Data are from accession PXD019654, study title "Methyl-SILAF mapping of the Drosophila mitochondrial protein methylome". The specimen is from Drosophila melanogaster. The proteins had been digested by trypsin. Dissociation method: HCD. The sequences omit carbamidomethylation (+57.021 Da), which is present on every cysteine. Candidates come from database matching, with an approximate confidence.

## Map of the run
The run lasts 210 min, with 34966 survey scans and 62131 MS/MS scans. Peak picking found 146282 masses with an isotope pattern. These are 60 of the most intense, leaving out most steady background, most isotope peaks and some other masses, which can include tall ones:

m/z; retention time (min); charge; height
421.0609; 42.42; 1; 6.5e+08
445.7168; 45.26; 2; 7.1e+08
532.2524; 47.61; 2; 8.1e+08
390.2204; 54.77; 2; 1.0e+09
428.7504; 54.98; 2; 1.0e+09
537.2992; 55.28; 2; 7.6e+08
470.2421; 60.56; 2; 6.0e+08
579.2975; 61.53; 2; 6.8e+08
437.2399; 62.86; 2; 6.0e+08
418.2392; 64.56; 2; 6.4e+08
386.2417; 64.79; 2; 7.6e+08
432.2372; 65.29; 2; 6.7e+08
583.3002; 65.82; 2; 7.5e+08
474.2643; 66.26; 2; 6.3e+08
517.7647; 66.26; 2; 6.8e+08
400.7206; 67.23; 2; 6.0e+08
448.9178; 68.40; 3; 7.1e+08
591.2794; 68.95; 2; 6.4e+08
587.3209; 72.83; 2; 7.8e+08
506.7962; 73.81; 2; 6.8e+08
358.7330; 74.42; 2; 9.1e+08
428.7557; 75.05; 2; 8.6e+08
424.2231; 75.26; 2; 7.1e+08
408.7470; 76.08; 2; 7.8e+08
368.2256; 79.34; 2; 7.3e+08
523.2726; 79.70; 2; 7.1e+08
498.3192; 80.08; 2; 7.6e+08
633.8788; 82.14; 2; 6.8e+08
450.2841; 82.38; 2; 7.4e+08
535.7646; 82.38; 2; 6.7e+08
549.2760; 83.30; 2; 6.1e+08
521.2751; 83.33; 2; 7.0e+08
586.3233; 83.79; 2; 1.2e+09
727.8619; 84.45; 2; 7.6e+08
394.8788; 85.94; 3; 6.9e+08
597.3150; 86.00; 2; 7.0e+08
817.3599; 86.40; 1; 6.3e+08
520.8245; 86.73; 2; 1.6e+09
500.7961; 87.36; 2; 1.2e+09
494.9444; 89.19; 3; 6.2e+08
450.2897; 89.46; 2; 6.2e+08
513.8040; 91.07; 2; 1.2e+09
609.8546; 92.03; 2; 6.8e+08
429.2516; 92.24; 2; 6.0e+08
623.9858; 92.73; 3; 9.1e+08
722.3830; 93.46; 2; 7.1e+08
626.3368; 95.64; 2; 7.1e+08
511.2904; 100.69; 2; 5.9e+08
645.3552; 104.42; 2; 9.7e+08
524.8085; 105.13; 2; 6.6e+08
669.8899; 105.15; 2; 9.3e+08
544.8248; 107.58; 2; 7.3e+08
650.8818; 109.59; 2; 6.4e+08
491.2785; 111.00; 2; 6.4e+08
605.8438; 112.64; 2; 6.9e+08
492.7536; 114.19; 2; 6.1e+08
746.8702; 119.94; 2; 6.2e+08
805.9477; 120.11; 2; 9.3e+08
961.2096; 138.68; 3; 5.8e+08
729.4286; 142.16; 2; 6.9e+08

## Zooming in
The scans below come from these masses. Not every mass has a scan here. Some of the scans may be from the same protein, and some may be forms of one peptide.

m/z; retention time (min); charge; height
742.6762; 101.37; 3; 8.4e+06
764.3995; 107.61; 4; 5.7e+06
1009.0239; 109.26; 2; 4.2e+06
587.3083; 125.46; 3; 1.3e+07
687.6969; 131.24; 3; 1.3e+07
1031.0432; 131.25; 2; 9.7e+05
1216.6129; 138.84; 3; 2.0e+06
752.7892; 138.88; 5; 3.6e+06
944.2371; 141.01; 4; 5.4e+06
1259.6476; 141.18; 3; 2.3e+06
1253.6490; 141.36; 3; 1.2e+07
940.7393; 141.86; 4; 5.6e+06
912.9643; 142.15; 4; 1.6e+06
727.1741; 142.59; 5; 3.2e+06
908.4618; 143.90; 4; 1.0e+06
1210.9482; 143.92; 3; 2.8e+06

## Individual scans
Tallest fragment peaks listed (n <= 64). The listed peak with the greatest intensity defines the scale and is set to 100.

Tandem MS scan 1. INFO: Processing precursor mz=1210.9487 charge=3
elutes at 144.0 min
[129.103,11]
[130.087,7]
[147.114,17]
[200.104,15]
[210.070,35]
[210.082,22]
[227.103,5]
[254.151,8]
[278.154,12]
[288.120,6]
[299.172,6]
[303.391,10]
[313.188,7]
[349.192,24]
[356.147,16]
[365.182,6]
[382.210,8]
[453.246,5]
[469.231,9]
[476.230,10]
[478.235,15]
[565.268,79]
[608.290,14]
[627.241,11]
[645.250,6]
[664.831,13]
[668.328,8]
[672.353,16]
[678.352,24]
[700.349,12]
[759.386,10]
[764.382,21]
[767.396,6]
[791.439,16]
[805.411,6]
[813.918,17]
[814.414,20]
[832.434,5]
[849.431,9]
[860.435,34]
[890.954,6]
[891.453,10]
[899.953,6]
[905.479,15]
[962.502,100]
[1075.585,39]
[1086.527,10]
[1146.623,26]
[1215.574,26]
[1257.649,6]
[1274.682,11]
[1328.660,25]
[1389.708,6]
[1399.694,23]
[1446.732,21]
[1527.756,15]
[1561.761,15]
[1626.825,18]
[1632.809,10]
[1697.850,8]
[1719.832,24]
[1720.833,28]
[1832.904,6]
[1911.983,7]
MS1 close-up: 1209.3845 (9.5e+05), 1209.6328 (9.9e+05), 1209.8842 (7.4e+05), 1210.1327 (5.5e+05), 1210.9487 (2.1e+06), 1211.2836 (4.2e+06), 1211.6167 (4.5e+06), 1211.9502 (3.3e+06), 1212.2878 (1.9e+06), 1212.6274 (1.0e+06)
Best match: TMSRPVSTPEEIAQVATISAN[+0.9840]GDQAIGNLISEAMK
Confidence: confident
Alternative assignments: none
From: Heat shock protein 60A (Hsp60A, O02649)
Fragment assignments:
* 147.114 = y1
* 278.154 = y2
* 349.192 = y3
* 478.235 = y4
* 565.268 = y5
* 678.352 = y6
* 791.439 = y7
* 905.479 = y8
* 453.246 = y8++
* 962.502 = y9
* 1075.585 = y10
* 1146.623 = y11
* 1274.682 = y12
* 1389.708 = y13
* 1446.732 = y14
* 1561.761 = y15
* 1632.809 = y16
* 1719.832 = y17
* 1832.904 = y18
* 476.230 = b4
* 672.353 = b6
* 759.386 = b7
* 860.435 = b8
* 1086.527 = b10
* 1215.574 = b11
* 608.290 = b11++
* 1328.660 = b12
* 664.831 = b12++
* 1399.694 = b13
* 700.349 = b13++
* 1527.756 = b14
* 764.382 = b14++
* 1626.825 = b15
* 813.918 = b15++
* 1697.850 = b16
* 849.431 = b16++
* 899.953 = b17++
* 1911.983 = b18
* 129.103 = y1-H2O
* 130.087 = y1-NH3
* 1257.649 = y12-NH3
* 890.954 = b17-H2O++
* 891.453 = b17-NH3++
* 832.434 = a8
* 200.104 = internal-AQ
* 227.103 = internal-PE
* 288.120 = internal-SEA
* 299.172 = internal-AQV
* 313.188 = internal-IAQ
* 356.147 = internal-PEE
* 469.231 = internal-PEEI
* 668.328 = internal-PEEIAQ
* 814.414 = b15++ iso1
* 1720.833 = y17 iso1

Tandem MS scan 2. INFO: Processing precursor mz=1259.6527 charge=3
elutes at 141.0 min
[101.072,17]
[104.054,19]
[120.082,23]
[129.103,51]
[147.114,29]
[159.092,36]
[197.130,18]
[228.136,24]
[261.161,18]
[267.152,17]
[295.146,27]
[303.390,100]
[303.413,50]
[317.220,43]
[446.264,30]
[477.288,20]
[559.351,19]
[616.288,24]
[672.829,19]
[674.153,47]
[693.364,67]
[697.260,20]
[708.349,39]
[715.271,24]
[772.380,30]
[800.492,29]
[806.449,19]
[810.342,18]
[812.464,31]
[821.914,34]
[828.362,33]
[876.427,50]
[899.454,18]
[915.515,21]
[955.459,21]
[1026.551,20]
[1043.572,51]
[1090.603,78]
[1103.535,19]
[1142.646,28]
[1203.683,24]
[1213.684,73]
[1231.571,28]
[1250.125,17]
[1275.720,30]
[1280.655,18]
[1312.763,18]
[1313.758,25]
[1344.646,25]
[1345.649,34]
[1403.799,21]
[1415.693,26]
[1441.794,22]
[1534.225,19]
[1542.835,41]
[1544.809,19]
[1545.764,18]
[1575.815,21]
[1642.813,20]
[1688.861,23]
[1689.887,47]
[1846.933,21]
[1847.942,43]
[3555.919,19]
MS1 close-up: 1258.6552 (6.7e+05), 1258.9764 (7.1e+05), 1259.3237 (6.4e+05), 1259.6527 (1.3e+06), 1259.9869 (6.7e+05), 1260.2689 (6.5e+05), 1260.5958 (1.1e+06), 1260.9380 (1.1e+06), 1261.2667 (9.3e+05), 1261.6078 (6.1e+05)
Best match: TM[+15.9949]SRPVSTPEEIAQVATISANGDQAIGNLISEAMKK via the M+3 peak
Confidence: probable
Alternative assignments: none
From: Heat shock protein 60A (Hsp60A, O02649)
Fragment assignments:
* 147.114 = y1
* 477.288 = y4
* 693.364 = y6
* 806.449 = y7
* 1090.603 = y10
* 1203.683 = y11
* 1688.861 = y16
* 1846.933 = y18
* 295.146 = b5++
* 876.427 = b8
* 1231.571 = b11
* 616.288 = b11++
* 1344.646 = b12
* 672.829 = b12++
* 1415.693 = b13
* 708.349 = b13++
* 772.380 = b14++
* 1642.813 = b15
* 821.914 = b15++
* 129.103 = y1-H2O
* 1280.655 = b12-CH4SO
* 101.072 = imm(Q)
* 104.054 = imm(M)
* 1345.649 = b12 iso1
* 1847.942 = y18 iso1

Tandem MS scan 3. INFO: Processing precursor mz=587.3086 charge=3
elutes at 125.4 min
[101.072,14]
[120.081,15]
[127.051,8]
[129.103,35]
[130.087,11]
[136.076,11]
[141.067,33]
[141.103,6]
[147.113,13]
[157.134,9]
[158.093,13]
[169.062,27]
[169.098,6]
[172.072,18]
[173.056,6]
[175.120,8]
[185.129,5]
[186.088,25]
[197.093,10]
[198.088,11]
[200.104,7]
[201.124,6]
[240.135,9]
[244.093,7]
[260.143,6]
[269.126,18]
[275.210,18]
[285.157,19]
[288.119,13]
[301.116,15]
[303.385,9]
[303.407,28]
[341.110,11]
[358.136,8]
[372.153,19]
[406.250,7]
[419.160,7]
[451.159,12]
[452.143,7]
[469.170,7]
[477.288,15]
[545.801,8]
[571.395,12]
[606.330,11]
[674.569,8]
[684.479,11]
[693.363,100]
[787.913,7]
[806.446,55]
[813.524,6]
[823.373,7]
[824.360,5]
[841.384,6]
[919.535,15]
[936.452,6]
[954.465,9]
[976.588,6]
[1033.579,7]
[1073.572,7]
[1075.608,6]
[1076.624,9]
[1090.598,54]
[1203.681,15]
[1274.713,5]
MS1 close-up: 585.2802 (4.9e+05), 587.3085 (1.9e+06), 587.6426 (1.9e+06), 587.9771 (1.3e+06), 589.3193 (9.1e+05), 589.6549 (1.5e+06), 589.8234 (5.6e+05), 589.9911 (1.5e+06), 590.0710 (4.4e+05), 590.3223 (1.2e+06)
Best match: ANGDQAIGNLISEAMKK
Confidence: confident
Alternative assignments: none
From: Heat shock protein 60A (Hsp60A, O02649)
Fragment assignments:
* 147.113 = y1
* 275.210 = y2
* 406.250 = y3
* 477.288 = y4
* 606.330 = y5
* 693.363 = y6
* 806.446 = y7
* 919.535 = y8
* 1033.579 = y9
* 1090.598 = y10
* 545.801 = y10++
* 1203.681 = y11
* 1274.713 = y12
* 787.913 = y15++
* 186.088 = b2
* 358.136 = b4
* 841.384 = b9
* 954.465 = b10
* 129.103 = y1-H2O
* 130.087 = y1-NH3
* 1073.572 = y10-NH3
* 169.062 = b2-NH3
* 341.110 = b4-NH3
* 469.170 = b5-NH3
* 823.373 = b9-H2O
* 824.360 = b9-NH3
* 936.452 = b10-H2O
* 158.093 = a2
* 157.134 = internal-AI-CO
* 172.072 = internal-NG
* 173.056 = internal-GD
* 185.129 = internal-AI
* 200.104 = internal-QA
* 201.124 = internal-IS
* 244.093 = internal-DQ
* 260.143 = internal-MK
* 285.157 = internal-IGN
* 288.119 = internal-SEA
* 301.116 = internal-GDQ
* 372.153 = internal-GDQA
* 419.160 = internal-SEAM
* 101.072 = imm(Q)

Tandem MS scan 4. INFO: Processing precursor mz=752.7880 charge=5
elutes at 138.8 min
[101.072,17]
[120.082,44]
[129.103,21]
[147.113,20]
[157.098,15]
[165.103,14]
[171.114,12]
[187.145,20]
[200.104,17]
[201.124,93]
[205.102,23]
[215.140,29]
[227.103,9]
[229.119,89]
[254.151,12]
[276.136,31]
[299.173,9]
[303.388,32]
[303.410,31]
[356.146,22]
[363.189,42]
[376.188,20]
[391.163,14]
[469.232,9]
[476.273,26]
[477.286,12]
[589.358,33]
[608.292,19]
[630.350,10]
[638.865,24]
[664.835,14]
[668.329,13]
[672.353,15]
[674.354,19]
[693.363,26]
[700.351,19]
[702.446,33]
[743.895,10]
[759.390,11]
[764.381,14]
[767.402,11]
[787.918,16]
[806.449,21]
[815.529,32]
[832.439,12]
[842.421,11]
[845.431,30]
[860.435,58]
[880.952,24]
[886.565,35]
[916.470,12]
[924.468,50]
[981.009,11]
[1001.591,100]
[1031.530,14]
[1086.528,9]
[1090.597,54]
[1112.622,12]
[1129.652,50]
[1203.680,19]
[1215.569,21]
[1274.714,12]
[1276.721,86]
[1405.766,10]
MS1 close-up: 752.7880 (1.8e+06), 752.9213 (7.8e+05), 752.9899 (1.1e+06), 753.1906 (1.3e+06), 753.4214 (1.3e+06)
Best match: TMSRPVSTPEEIAQVATISAN[+0.9840]GDQAIGNLISEAMKK via the M+1 peak
Confidence: probable
Alternative assignments: none
From: Heat shock protein 60A (Hsp60A, O02649)
Fragment assignments:
* 147.113 = y1
* 477.286 = y4
* 693.363 = y6
* 806.449 = y7
* 1090.597 = y10
* 1203.680 = y11
* 1274.714 = y12
* 787.918 = y15++
* 845.431 = y16++
* 880.952 = y17++
* 924.468 = y18++
* 981.009 = y19++
* 1031.530 = y20++
* 672.353 = b6
* 759.390 = b7
* 860.435 = b8
* 1086.528 = b10
* 1215.569 = b11
* 608.292 = b11++
* 664.835 = b12++
* 700.351 = b13++
* 764.381 = b14++
* 129.103 = y1-H2O
* 842.421 = b8-H2O
* 205.102 = a2
* 832.439 = a8
* 299.173 = internal-AQV
* 356.146 = internal-PEE
* 469.232 = internal-PEEI
* 668.329 = internal-PEEIAQ
* 101.072 = imm(Q)

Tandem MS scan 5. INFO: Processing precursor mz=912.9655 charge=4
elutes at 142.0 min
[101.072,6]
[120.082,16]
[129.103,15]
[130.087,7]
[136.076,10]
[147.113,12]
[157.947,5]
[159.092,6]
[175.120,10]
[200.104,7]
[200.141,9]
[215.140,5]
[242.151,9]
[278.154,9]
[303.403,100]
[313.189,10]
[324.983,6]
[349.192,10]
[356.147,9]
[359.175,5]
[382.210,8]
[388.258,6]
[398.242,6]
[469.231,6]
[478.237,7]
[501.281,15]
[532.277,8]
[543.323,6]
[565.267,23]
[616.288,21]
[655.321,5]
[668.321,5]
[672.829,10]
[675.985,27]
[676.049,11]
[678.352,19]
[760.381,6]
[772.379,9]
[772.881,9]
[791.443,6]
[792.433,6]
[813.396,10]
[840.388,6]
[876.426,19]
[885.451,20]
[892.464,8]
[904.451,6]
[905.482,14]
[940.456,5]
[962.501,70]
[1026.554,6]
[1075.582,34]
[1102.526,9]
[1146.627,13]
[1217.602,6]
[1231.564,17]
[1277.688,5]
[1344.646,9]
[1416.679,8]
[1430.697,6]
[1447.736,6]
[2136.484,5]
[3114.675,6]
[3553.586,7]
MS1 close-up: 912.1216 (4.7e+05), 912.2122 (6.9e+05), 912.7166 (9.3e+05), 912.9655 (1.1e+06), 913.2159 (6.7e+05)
Best match: TM[+15.9949]SRPVSTPEEIAQVATISANGDQAIGNLISEAMK via the M+3 peak
Confidence: likely
Alternative assignments: TM[+15.9949]SRPVSTPEEIAQVATISAN[+0.9840]GDQAIGNLISEAMK via the M+2 peak - unlikely
From: Heat shock protein 60A (Hsp60A, O02649)
Fragment assignments, assuming the first:
* 147.113 = y1
* 278.154 = y2
* 349.192 = y3
* 478.237 = y4
* 565.267 = y5
* 678.352 = y6
* 791.443 = y7
* 905.482 = y8
* 962.501 = y9
* 1075.582 = y10
* 1146.627 = y11
* 876.426 = b8
* 1102.526 = b10
* 1231.564 = b11
* 616.288 = b11++
* 1344.646 = b12
* 672.829 = b12++
* 772.379 = b14++
* 129.103 = y1-H2O
* 130.087 = y1-NH3
* 813.396 = b15-NH3++
* 200.104 = internal-AQ
* 215.140 = internal-TI
* 242.151 = internal-AIG
* 313.189 = internal-IAQ
* 356.147 = internal-PEE
* 398.242 = internal-IGNL
* 469.231 = internal-PEEI
* 101.072 = imm(Q)
* 772.881 = b14++ iso1

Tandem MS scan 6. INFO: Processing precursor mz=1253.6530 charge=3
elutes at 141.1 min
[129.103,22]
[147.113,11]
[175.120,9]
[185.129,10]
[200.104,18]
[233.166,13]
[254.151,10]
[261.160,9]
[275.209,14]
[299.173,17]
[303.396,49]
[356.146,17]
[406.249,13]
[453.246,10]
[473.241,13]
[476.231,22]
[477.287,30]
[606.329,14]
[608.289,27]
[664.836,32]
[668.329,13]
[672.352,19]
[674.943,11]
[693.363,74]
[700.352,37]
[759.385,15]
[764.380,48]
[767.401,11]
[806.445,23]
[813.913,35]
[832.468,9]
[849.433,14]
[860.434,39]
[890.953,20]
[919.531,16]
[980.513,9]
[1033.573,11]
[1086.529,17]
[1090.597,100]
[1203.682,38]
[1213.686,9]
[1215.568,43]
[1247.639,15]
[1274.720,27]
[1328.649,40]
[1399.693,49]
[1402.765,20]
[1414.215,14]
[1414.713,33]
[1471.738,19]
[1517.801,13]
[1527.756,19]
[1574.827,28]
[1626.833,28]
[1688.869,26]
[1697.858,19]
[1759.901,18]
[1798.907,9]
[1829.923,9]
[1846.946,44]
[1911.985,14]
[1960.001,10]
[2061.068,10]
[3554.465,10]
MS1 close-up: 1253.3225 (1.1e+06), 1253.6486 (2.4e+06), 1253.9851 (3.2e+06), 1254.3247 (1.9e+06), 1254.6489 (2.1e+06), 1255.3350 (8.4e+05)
Best match: TMSRPVSTPEEIAQVATISANGDQAIGNLISEAMKK via the M+1 peak
Confidence: confident
Alternative assignments: none
From: Heat shock protein 60A (Hsp60A, O02649)
Fragment assignments:
* 147.113 = y1
* 275.209 = y2
* 406.249 = y3
* 477.287 = y4
* 606.329 = y5
* 693.363 = y6
* 806.445 = y7
* 919.531 = y8
* 1033.573 = y9
* 1090.597 = y10
* 1203.682 = y11
* 1274.720 = y12
* 1402.765 = y13
* 1517.801 = y14
* 1574.827 = y15
* 1688.869 = y16
* 1759.901 = y17
* 1846.946 = y18
* 980.513 = y19++
* 2061.068 = y20
* 476.231 = b4
* 672.352 = b6
* 759.385 = b7
* 860.434 = b8
* 1086.529 = b10
* 1215.568 = b11
* 608.289 = b11++
* 1328.649 = b12
* 664.836 = b12++
* 1399.693 = b13
* 700.352 = b13++
* 1527.756 = b14
* 764.380 = b14++
* 1626.833 = b15
* 813.913 = b15++
* 1697.858 = b16
* 849.433 = b16++
* 1798.907 = b17
* 1911.985 = b18
* 129.103 = y1-H2O
* 1829.923 = y18-NH3
* 890.953 = b17-H2O++
* 1247.639 = prec-NH3+++
* 185.129 = internal-IA
* 200.104 = internal-AQ
* 299.173 = internal-AQV
* 356.146 = internal-PEE
* 668.329 = internal-PEEIAQ

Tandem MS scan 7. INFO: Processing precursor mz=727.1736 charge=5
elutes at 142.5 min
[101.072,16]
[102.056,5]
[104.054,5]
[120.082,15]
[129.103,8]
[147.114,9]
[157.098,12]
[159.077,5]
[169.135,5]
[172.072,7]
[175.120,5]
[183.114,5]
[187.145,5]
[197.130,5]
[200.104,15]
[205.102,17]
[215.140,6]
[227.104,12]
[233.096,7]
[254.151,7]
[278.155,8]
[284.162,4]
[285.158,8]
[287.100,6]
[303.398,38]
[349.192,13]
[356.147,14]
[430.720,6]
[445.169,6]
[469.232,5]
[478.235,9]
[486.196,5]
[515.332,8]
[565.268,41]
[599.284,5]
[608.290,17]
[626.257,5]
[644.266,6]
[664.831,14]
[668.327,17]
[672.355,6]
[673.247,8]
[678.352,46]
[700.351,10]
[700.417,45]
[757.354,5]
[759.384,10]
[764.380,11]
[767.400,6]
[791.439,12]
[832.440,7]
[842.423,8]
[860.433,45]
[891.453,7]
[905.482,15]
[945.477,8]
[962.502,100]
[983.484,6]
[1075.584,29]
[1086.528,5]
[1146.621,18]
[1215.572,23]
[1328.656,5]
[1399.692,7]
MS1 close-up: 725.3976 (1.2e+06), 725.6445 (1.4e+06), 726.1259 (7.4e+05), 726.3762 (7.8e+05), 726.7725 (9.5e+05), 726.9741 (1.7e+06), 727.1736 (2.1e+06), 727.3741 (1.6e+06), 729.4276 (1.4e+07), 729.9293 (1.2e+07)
Best match: TMSRPVSTPEEIAQVATISANGDQAIGNLISEAMK via the M+2 peak
Confidence: likely
Alternative assignments: TMSRPVSTPEEIAQVATISAN[+0.9840]GDQAIGNLISEAMK via the M+1 peak - unlikely
From: Heat shock protein 60A (Hsp60A, O02649)
Fragment assignments, assuming the first:
* 147.114 = y1
* 278.155 = y2
* 349.192 = y3
* 478.235 = y4
* 565.268 = y5
* 678.352 = y6
* 791.439 = y7
* 905.482 = y8
* 962.502 = y9
* 1075.584 = y10
* 1146.621 = y11
* 233.096 = b2
* 672.355 = b6
* 759.384 = b7
* 860.433 = b8
* 430.720 = b8++
* 1086.528 = b10
* 1215.572 = b11
* 608.290 = b11++
* 1328.656 = b12
* 664.831 = b12++
* 1399.692 = b13
* 700.351 = b13++
* 764.380 = b14++
* 129.103 = y1-H2O
* 945.477 = y9-NH3
* 842.423 = b8-H2O
* 599.284 = b11-H2O++
* 891.453 = b17-NH3++
* 205.102 = a2
* 832.440 = a8
* 159.077 = internal-SA
* 169.135 = internal-PV-CO
* 172.072 = internal-NG
* 187.145 = internal-TI-CO
* 197.130 = internal-PV
* 200.104 = internal-AQ
* 215.140 = internal-TI
* 227.104 = internal-PE
* 284.162 = internal-PVS
* 285.158 = internal-IGN
* 287.100 = internal-NGD
* 356.147 = internal-PEE
* 469.232 = internal-PEEI
* 668.327 = internal-PEEIAQ
* 101.072 = imm(Q)
* 102.056 = imm(E)
* 104.054 = imm(M)

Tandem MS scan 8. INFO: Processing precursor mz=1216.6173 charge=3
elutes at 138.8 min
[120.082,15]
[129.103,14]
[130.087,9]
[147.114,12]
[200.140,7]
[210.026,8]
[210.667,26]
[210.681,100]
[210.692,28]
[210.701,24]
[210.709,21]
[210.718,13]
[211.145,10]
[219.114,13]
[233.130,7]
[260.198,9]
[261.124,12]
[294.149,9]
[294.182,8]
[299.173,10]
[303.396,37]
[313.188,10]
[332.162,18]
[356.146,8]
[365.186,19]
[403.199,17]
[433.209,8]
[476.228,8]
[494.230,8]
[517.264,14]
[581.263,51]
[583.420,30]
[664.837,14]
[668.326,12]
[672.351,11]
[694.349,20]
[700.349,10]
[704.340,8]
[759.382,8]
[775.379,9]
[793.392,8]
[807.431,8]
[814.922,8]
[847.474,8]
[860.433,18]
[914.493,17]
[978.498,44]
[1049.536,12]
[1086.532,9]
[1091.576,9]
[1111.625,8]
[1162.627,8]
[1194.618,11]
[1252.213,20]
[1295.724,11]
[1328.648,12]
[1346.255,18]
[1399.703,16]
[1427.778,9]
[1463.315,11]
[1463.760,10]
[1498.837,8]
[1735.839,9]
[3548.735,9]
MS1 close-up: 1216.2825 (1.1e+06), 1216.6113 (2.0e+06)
Best match: TMSRPVSTPEEIAQVATISANGDQAIGNLISEAM[+15.9949]K via the M+2 peak
Confidence: possible
Alternative assignments: TMSRPVSTPEEIAQVATISAN[+0.9840]GDQAIGNLISEAM[+15.9949]K via the M+1 peak - possible
From: Heat shock protein 60A (Hsp60A, O02649)
Fragment assignments, assuming the first:
* 147.114 = y1
* 294.149 = y2
* 365.186 = y3
* 494.230 = y4
* 581.263 = y5
* 694.349 = y6
* 807.431 = y7
* 978.498 = y9
* 1091.576 = y10
* 1162.627 = y11
* 476.228 = b4
* 672.351 = b6
* 759.382 = b7
* 860.433 = b8
* 1086.532 = b10
* 1328.648 = b12
* 664.837 = b12++
* 1399.703 = b13
* 700.349 = b13++
* 129.103 = y1-H2O
* 130.087 = y1-NH3
* 517.264 = y5-CH4SO
* 914.493 = y9-CH4SO
* 1194.618 = prec-CH4SO+++
* 299.173 = internal-AQV
* 313.188 = internal-IAQ
* 356.146 = internal-PEE
* 668.326 = internal-PEEIAQ

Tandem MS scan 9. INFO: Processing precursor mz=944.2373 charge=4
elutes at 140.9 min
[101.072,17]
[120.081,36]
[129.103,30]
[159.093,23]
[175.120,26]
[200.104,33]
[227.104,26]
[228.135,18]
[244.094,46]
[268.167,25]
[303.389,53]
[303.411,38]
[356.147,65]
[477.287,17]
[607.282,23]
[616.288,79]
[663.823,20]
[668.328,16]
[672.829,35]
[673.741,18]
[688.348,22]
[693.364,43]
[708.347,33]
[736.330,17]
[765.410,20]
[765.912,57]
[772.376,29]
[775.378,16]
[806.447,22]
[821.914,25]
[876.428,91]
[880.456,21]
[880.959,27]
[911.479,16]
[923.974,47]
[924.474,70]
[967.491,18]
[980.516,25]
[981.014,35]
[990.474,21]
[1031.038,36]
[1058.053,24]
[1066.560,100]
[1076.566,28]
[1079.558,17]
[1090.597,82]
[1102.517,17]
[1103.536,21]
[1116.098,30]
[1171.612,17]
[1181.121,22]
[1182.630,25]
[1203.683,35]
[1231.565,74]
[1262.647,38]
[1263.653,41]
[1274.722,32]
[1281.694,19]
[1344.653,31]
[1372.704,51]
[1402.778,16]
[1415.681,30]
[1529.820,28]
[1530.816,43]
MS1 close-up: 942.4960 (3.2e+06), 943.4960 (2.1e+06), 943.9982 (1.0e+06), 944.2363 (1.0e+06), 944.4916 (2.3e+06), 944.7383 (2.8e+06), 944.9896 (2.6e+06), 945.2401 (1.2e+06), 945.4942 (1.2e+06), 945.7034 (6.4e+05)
Compared with scan 3, this peptide measures about 2014.02 Da heavier. Shared peaks include scan 3's y4, y6, y7, y10, y11 and y12.
Best match: TM[+15.9949]SRPVSTPEEIAQVATISANGDQAIGNLISEAMKK
Confidence: confident
Alternative assignments: none
From: Heat shock protein 60A (Hsp60A, O02649)
Fragment assignments:
* 477.287 = y4
* 693.364 = y6
* 806.447 = y7
* 1090.597 = y10
* 1203.683 = y11
* 1274.722 = y12
* 1402.778 = y13
* 880.456 = y17++
* 923.974 = y18++
* 980.516 = y19++
* 1031.038 = y20++
* 1066.560 = y21++
* 1116.098 = y22++
* 688.348 = b6
* 775.378 = b7
* 876.428 = b8
* 1102.517 = b10
* 1231.565 = b11
* 616.288 = b11++
* 1344.653 = b12
* 672.829 = b12++
* 1415.681 = b13
* 708.347 = b13++
* 772.376 = b14++
* 821.914 = b15++
* 129.103 = y1-H2O
* 1058.053 = y21-NH3++
* 1171.612 = y23-NH3++
* 607.282 = b11-H2O++
* 663.823 = b12-H2O++
* 200.104 = internal-AQ
* 227.104 = internal-PE
* 228.135 = internal-QV
* 244.094 = internal-DQ
* 356.147 = internal-PEE
* 668.328 = internal-PEEIAQ
* 101.072 = imm(Q)
* 880.959 = y17++ iso1
* 924.474 = y18++ iso1
* 981.014 = y19++ iso1

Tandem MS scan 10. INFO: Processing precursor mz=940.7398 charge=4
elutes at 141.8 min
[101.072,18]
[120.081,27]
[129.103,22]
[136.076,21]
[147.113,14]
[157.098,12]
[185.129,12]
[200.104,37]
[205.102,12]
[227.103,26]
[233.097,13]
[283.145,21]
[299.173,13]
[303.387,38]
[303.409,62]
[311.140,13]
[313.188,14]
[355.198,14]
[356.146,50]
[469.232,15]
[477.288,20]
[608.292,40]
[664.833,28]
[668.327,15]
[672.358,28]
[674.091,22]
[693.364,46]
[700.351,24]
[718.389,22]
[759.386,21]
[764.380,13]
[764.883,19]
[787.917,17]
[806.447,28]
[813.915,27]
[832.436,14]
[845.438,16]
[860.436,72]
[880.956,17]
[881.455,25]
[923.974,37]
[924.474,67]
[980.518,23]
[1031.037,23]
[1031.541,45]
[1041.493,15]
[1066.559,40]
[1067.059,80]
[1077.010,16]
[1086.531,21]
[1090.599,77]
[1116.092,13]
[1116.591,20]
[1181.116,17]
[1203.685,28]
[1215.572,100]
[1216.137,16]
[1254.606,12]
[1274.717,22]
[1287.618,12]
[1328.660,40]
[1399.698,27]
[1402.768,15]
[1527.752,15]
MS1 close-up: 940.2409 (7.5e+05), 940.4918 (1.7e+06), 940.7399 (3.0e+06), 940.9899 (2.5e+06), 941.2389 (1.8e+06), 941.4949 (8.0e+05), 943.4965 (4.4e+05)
Best match: TMSRPVSTPEEIAQVATISANGDQAIGNLISEAMKK via the M+2 peak
Confidence: probable
Alternative assignments: TMSRPVSTPEEIAQVATISAN[+0.9840]GDQAIGNLISEAMKK via the M+1 peak - unlikely
From: Heat shock protein 60A (Hsp60A, O02649)
Fragment assignments, assuming the first:
* 147.113 = y1
* 477.288 = y4
* 693.364 = y6
* 806.447 = y7
* 1090.599 = y10
* 1203.685 = y11
* 1274.717 = y12
* 1402.768 = y13
* 787.917 = y15++
* 923.974 = y18++
* 980.518 = y19++
* 1031.037 = y20++
* 1066.559 = y21++
* 1116.092 = y22++
* 233.097 = b2
* 672.358 = b6
* 759.386 = b7
* 860.436 = b8
* 1086.531 = b10
* 1215.572 = b11
* 608.292 = b11++
* 1328.660 = b12
* 664.833 = b12++
* 1399.698 = b13
* 700.351 = b13++
* 1527.752 = b14
* 764.380 = b14++
* 813.915 = b15++
* 129.103 = y1-H2O
* 205.102 = a2
* 832.436 = a8
* 185.129 = internal-IA
* 200.104 = internal-AQ
* 227.103 = internal-PE
* 299.173 = internal-AQV
* 313.188 = internal-IAQ
* 356.146 = internal-PEE
* 469.232 = internal-PEEI
* 668.327 = internal-PEEIAQ
* 101.072 = imm(Q)
* 764.883 = b14++ iso1
* 924.474 = y18++ iso1
* 1031.541 = y20++ iso1
* 1067.059 = y21++ iso1
* 1116.591 = y22++ iso1

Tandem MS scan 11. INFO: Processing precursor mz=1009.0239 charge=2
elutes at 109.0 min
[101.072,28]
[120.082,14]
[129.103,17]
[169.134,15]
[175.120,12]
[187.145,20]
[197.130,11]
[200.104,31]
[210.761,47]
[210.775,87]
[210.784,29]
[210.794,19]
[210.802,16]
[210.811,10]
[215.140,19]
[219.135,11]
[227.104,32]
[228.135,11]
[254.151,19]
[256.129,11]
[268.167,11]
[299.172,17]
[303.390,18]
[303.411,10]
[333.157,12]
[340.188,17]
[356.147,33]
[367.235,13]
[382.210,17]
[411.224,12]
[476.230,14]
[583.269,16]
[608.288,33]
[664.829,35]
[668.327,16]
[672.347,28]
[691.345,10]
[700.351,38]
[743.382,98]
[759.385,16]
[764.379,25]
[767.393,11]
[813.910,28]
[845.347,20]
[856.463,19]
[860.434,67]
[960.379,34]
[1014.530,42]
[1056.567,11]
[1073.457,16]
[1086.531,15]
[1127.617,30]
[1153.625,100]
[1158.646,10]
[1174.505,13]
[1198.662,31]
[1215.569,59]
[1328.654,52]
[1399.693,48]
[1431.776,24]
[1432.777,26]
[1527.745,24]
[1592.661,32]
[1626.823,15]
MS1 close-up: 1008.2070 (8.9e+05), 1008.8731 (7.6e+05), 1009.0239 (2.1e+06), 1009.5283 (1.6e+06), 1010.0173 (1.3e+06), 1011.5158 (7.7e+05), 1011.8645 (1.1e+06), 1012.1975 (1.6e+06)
Against scan 1, this peptide measures about 1613.79 Da lighter. Shared peaks include that scan's b12, b12++, b13, b13++, b14, b14++, b15 and b15++.
Best match: TMSRPVSTPEEIAQVATIS
Confidence: confident
Alternative assignments: none
From: Heat shock protein 60A (Hsp60A, O02649)
Fragment assignments:
* 219.135 = y2
* 476.230 = b4
* 672.347 = b6
* 759.385 = b7
* 860.434 = b8
* 1086.531 = b10
* 1215.569 = b11
* 608.288 = b11++
* 1328.654 = b12
* 664.829 = b12++
* 1399.693 = b13
* 700.351 = b13++
* 1527.745 = b14
* 764.379 = b14++
* 1626.823 = b15
* 813.910 = b15++
* 691.345 = b13-H2O++
* 299.172 = internal-AQV
* 356.147 = internal-PEE
* 668.327 = internal-PEEIAQ
* 101.072 = imm(Q)

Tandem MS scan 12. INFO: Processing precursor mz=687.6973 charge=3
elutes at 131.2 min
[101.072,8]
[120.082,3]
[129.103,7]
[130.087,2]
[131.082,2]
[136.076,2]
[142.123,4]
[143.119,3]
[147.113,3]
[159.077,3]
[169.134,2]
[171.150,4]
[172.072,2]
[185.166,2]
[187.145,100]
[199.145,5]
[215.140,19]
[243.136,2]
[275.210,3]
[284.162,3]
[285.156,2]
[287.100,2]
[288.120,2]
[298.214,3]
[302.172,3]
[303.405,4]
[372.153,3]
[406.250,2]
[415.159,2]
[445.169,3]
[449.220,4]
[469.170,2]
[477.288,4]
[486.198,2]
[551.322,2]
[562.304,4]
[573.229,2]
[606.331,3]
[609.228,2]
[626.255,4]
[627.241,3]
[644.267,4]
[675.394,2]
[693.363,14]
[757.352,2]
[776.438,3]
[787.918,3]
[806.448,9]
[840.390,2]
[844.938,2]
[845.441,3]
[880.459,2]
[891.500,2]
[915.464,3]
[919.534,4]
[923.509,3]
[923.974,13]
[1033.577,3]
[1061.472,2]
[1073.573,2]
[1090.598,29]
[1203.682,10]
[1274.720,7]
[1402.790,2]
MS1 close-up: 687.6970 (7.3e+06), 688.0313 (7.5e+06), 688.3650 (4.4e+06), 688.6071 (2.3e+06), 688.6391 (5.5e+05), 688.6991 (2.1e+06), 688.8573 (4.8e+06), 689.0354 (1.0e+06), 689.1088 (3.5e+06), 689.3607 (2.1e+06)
Compared with scan 3, the neutral mass is about 301.17 Da heavier. The peaks in common include that scan's y6, y7, y8, y9, y10, y11, y12 and y15++.
Best match: TISANGDQAIGNLISEAMKK
Confidence: confident
Alternative assignments: none
From: Heat shock protein 60A (Hsp60A, O02649)
Fragment assignments:
* 147.113 = y1
* 275.210 = y2
* 406.250 = y3
* 477.288 = y4
* 606.331 = y5
* 693.363 = y6
* 806.448 = y7
* 919.534 = y8
* 1033.577 = y9
* 1090.598 = y10
* 1203.682 = y11
* 1274.720 = y12
* 1402.790 = y13
* 787.918 = y15++
* 844.938 = y16++
* 880.459 = y17++
* 923.974 = y18++
* 215.140 = b2
* 302.172 = b3
* 129.103 = y1-H2O
* 130.087 = y1-NH3
* 1073.573 = y10-NH3
* 915.464 = y18-NH3++
* 284.162 = b3-H2O
* 840.390 = b9-H2O
* 187.145 = a2
* 131.082 = internal-SA-CO
* 159.077 = internal-SA
* 172.072 = internal-NG
* 285.156 = internal-IGN
* 287.100 = internal-NGD
* 288.120 = internal-SEA
* 372.153 = internal-GDQA
* 415.159 = internal-NGDQ
* 101.072 = imm(Q)
* 845.441 = y16++ iso1

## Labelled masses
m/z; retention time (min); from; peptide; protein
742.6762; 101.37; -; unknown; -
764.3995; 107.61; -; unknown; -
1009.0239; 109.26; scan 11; TMSRPVSTPEEIAQVATIS; Hsp60A
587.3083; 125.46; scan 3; ANGDQAIGNLISEAMKK; Hsp60A
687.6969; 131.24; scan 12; TISANGDQAIGNLISEAMKK; Hsp60A
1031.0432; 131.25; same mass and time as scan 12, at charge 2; TISANGDQAIGNLISEAMKK; Hsp60A
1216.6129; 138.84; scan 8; TMSRPVSTPEEIAQVATISANGDQAIGNLISEAM[+15.9949]K via the M+2 peak (uncertain); Hsp60A
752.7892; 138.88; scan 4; TMSRPVSTPEEIAQVATISAN[+0.9840]GDQAIGNLISEAMKK via the M+1 peak; Hsp60A
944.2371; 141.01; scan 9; TM[+15.9949]SRPVSTPEEIAQVATISANGDQAIGNLISEAMKK; Hsp60A
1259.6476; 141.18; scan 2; TM[+15.9949]SRPVSTPEEIAQVATISANGDQAIGNLISEAMKK via the M+3 peak; Hsp60A
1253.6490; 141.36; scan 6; TMSRPVSTPEEIAQVATISANGDQAIGNLISEAMKK via the M+1 peak; Hsp60A
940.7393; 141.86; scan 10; TMSRPVSTPEEIAQVATISANGDQAIGNLISEAMKK via the M+2 peak; Hsp60A
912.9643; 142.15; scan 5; TM[+15.9949]SRPVSTPEEIAQVATISANGDQAIGNLISEAMK via the M+3 peak (uncertain); Hsp60A
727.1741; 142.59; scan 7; TMSRPVSTPEEIAQVATISANGDQAIGNLISEAMK via the M+2 peak (uncertain); Hsp60A
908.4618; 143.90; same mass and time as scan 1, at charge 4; TMSRPVSTPEEIAQVATISAN[+0.9840]GDQAIGNLISEAMK; Hsp60A
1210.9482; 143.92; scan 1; TMSRPVSTPEEIAQVATISAN[+0.9840]GDQAIGNLISEAMK; Hsp60A

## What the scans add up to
- Scans 1, 2, 3, 4, 5, 6, 7, 8, 9, 10, 11 and 12: 5 peptides of Heat shock protein 60A (Hsp60A, O02649). These scans cover residues 153-188 of its 573 residues.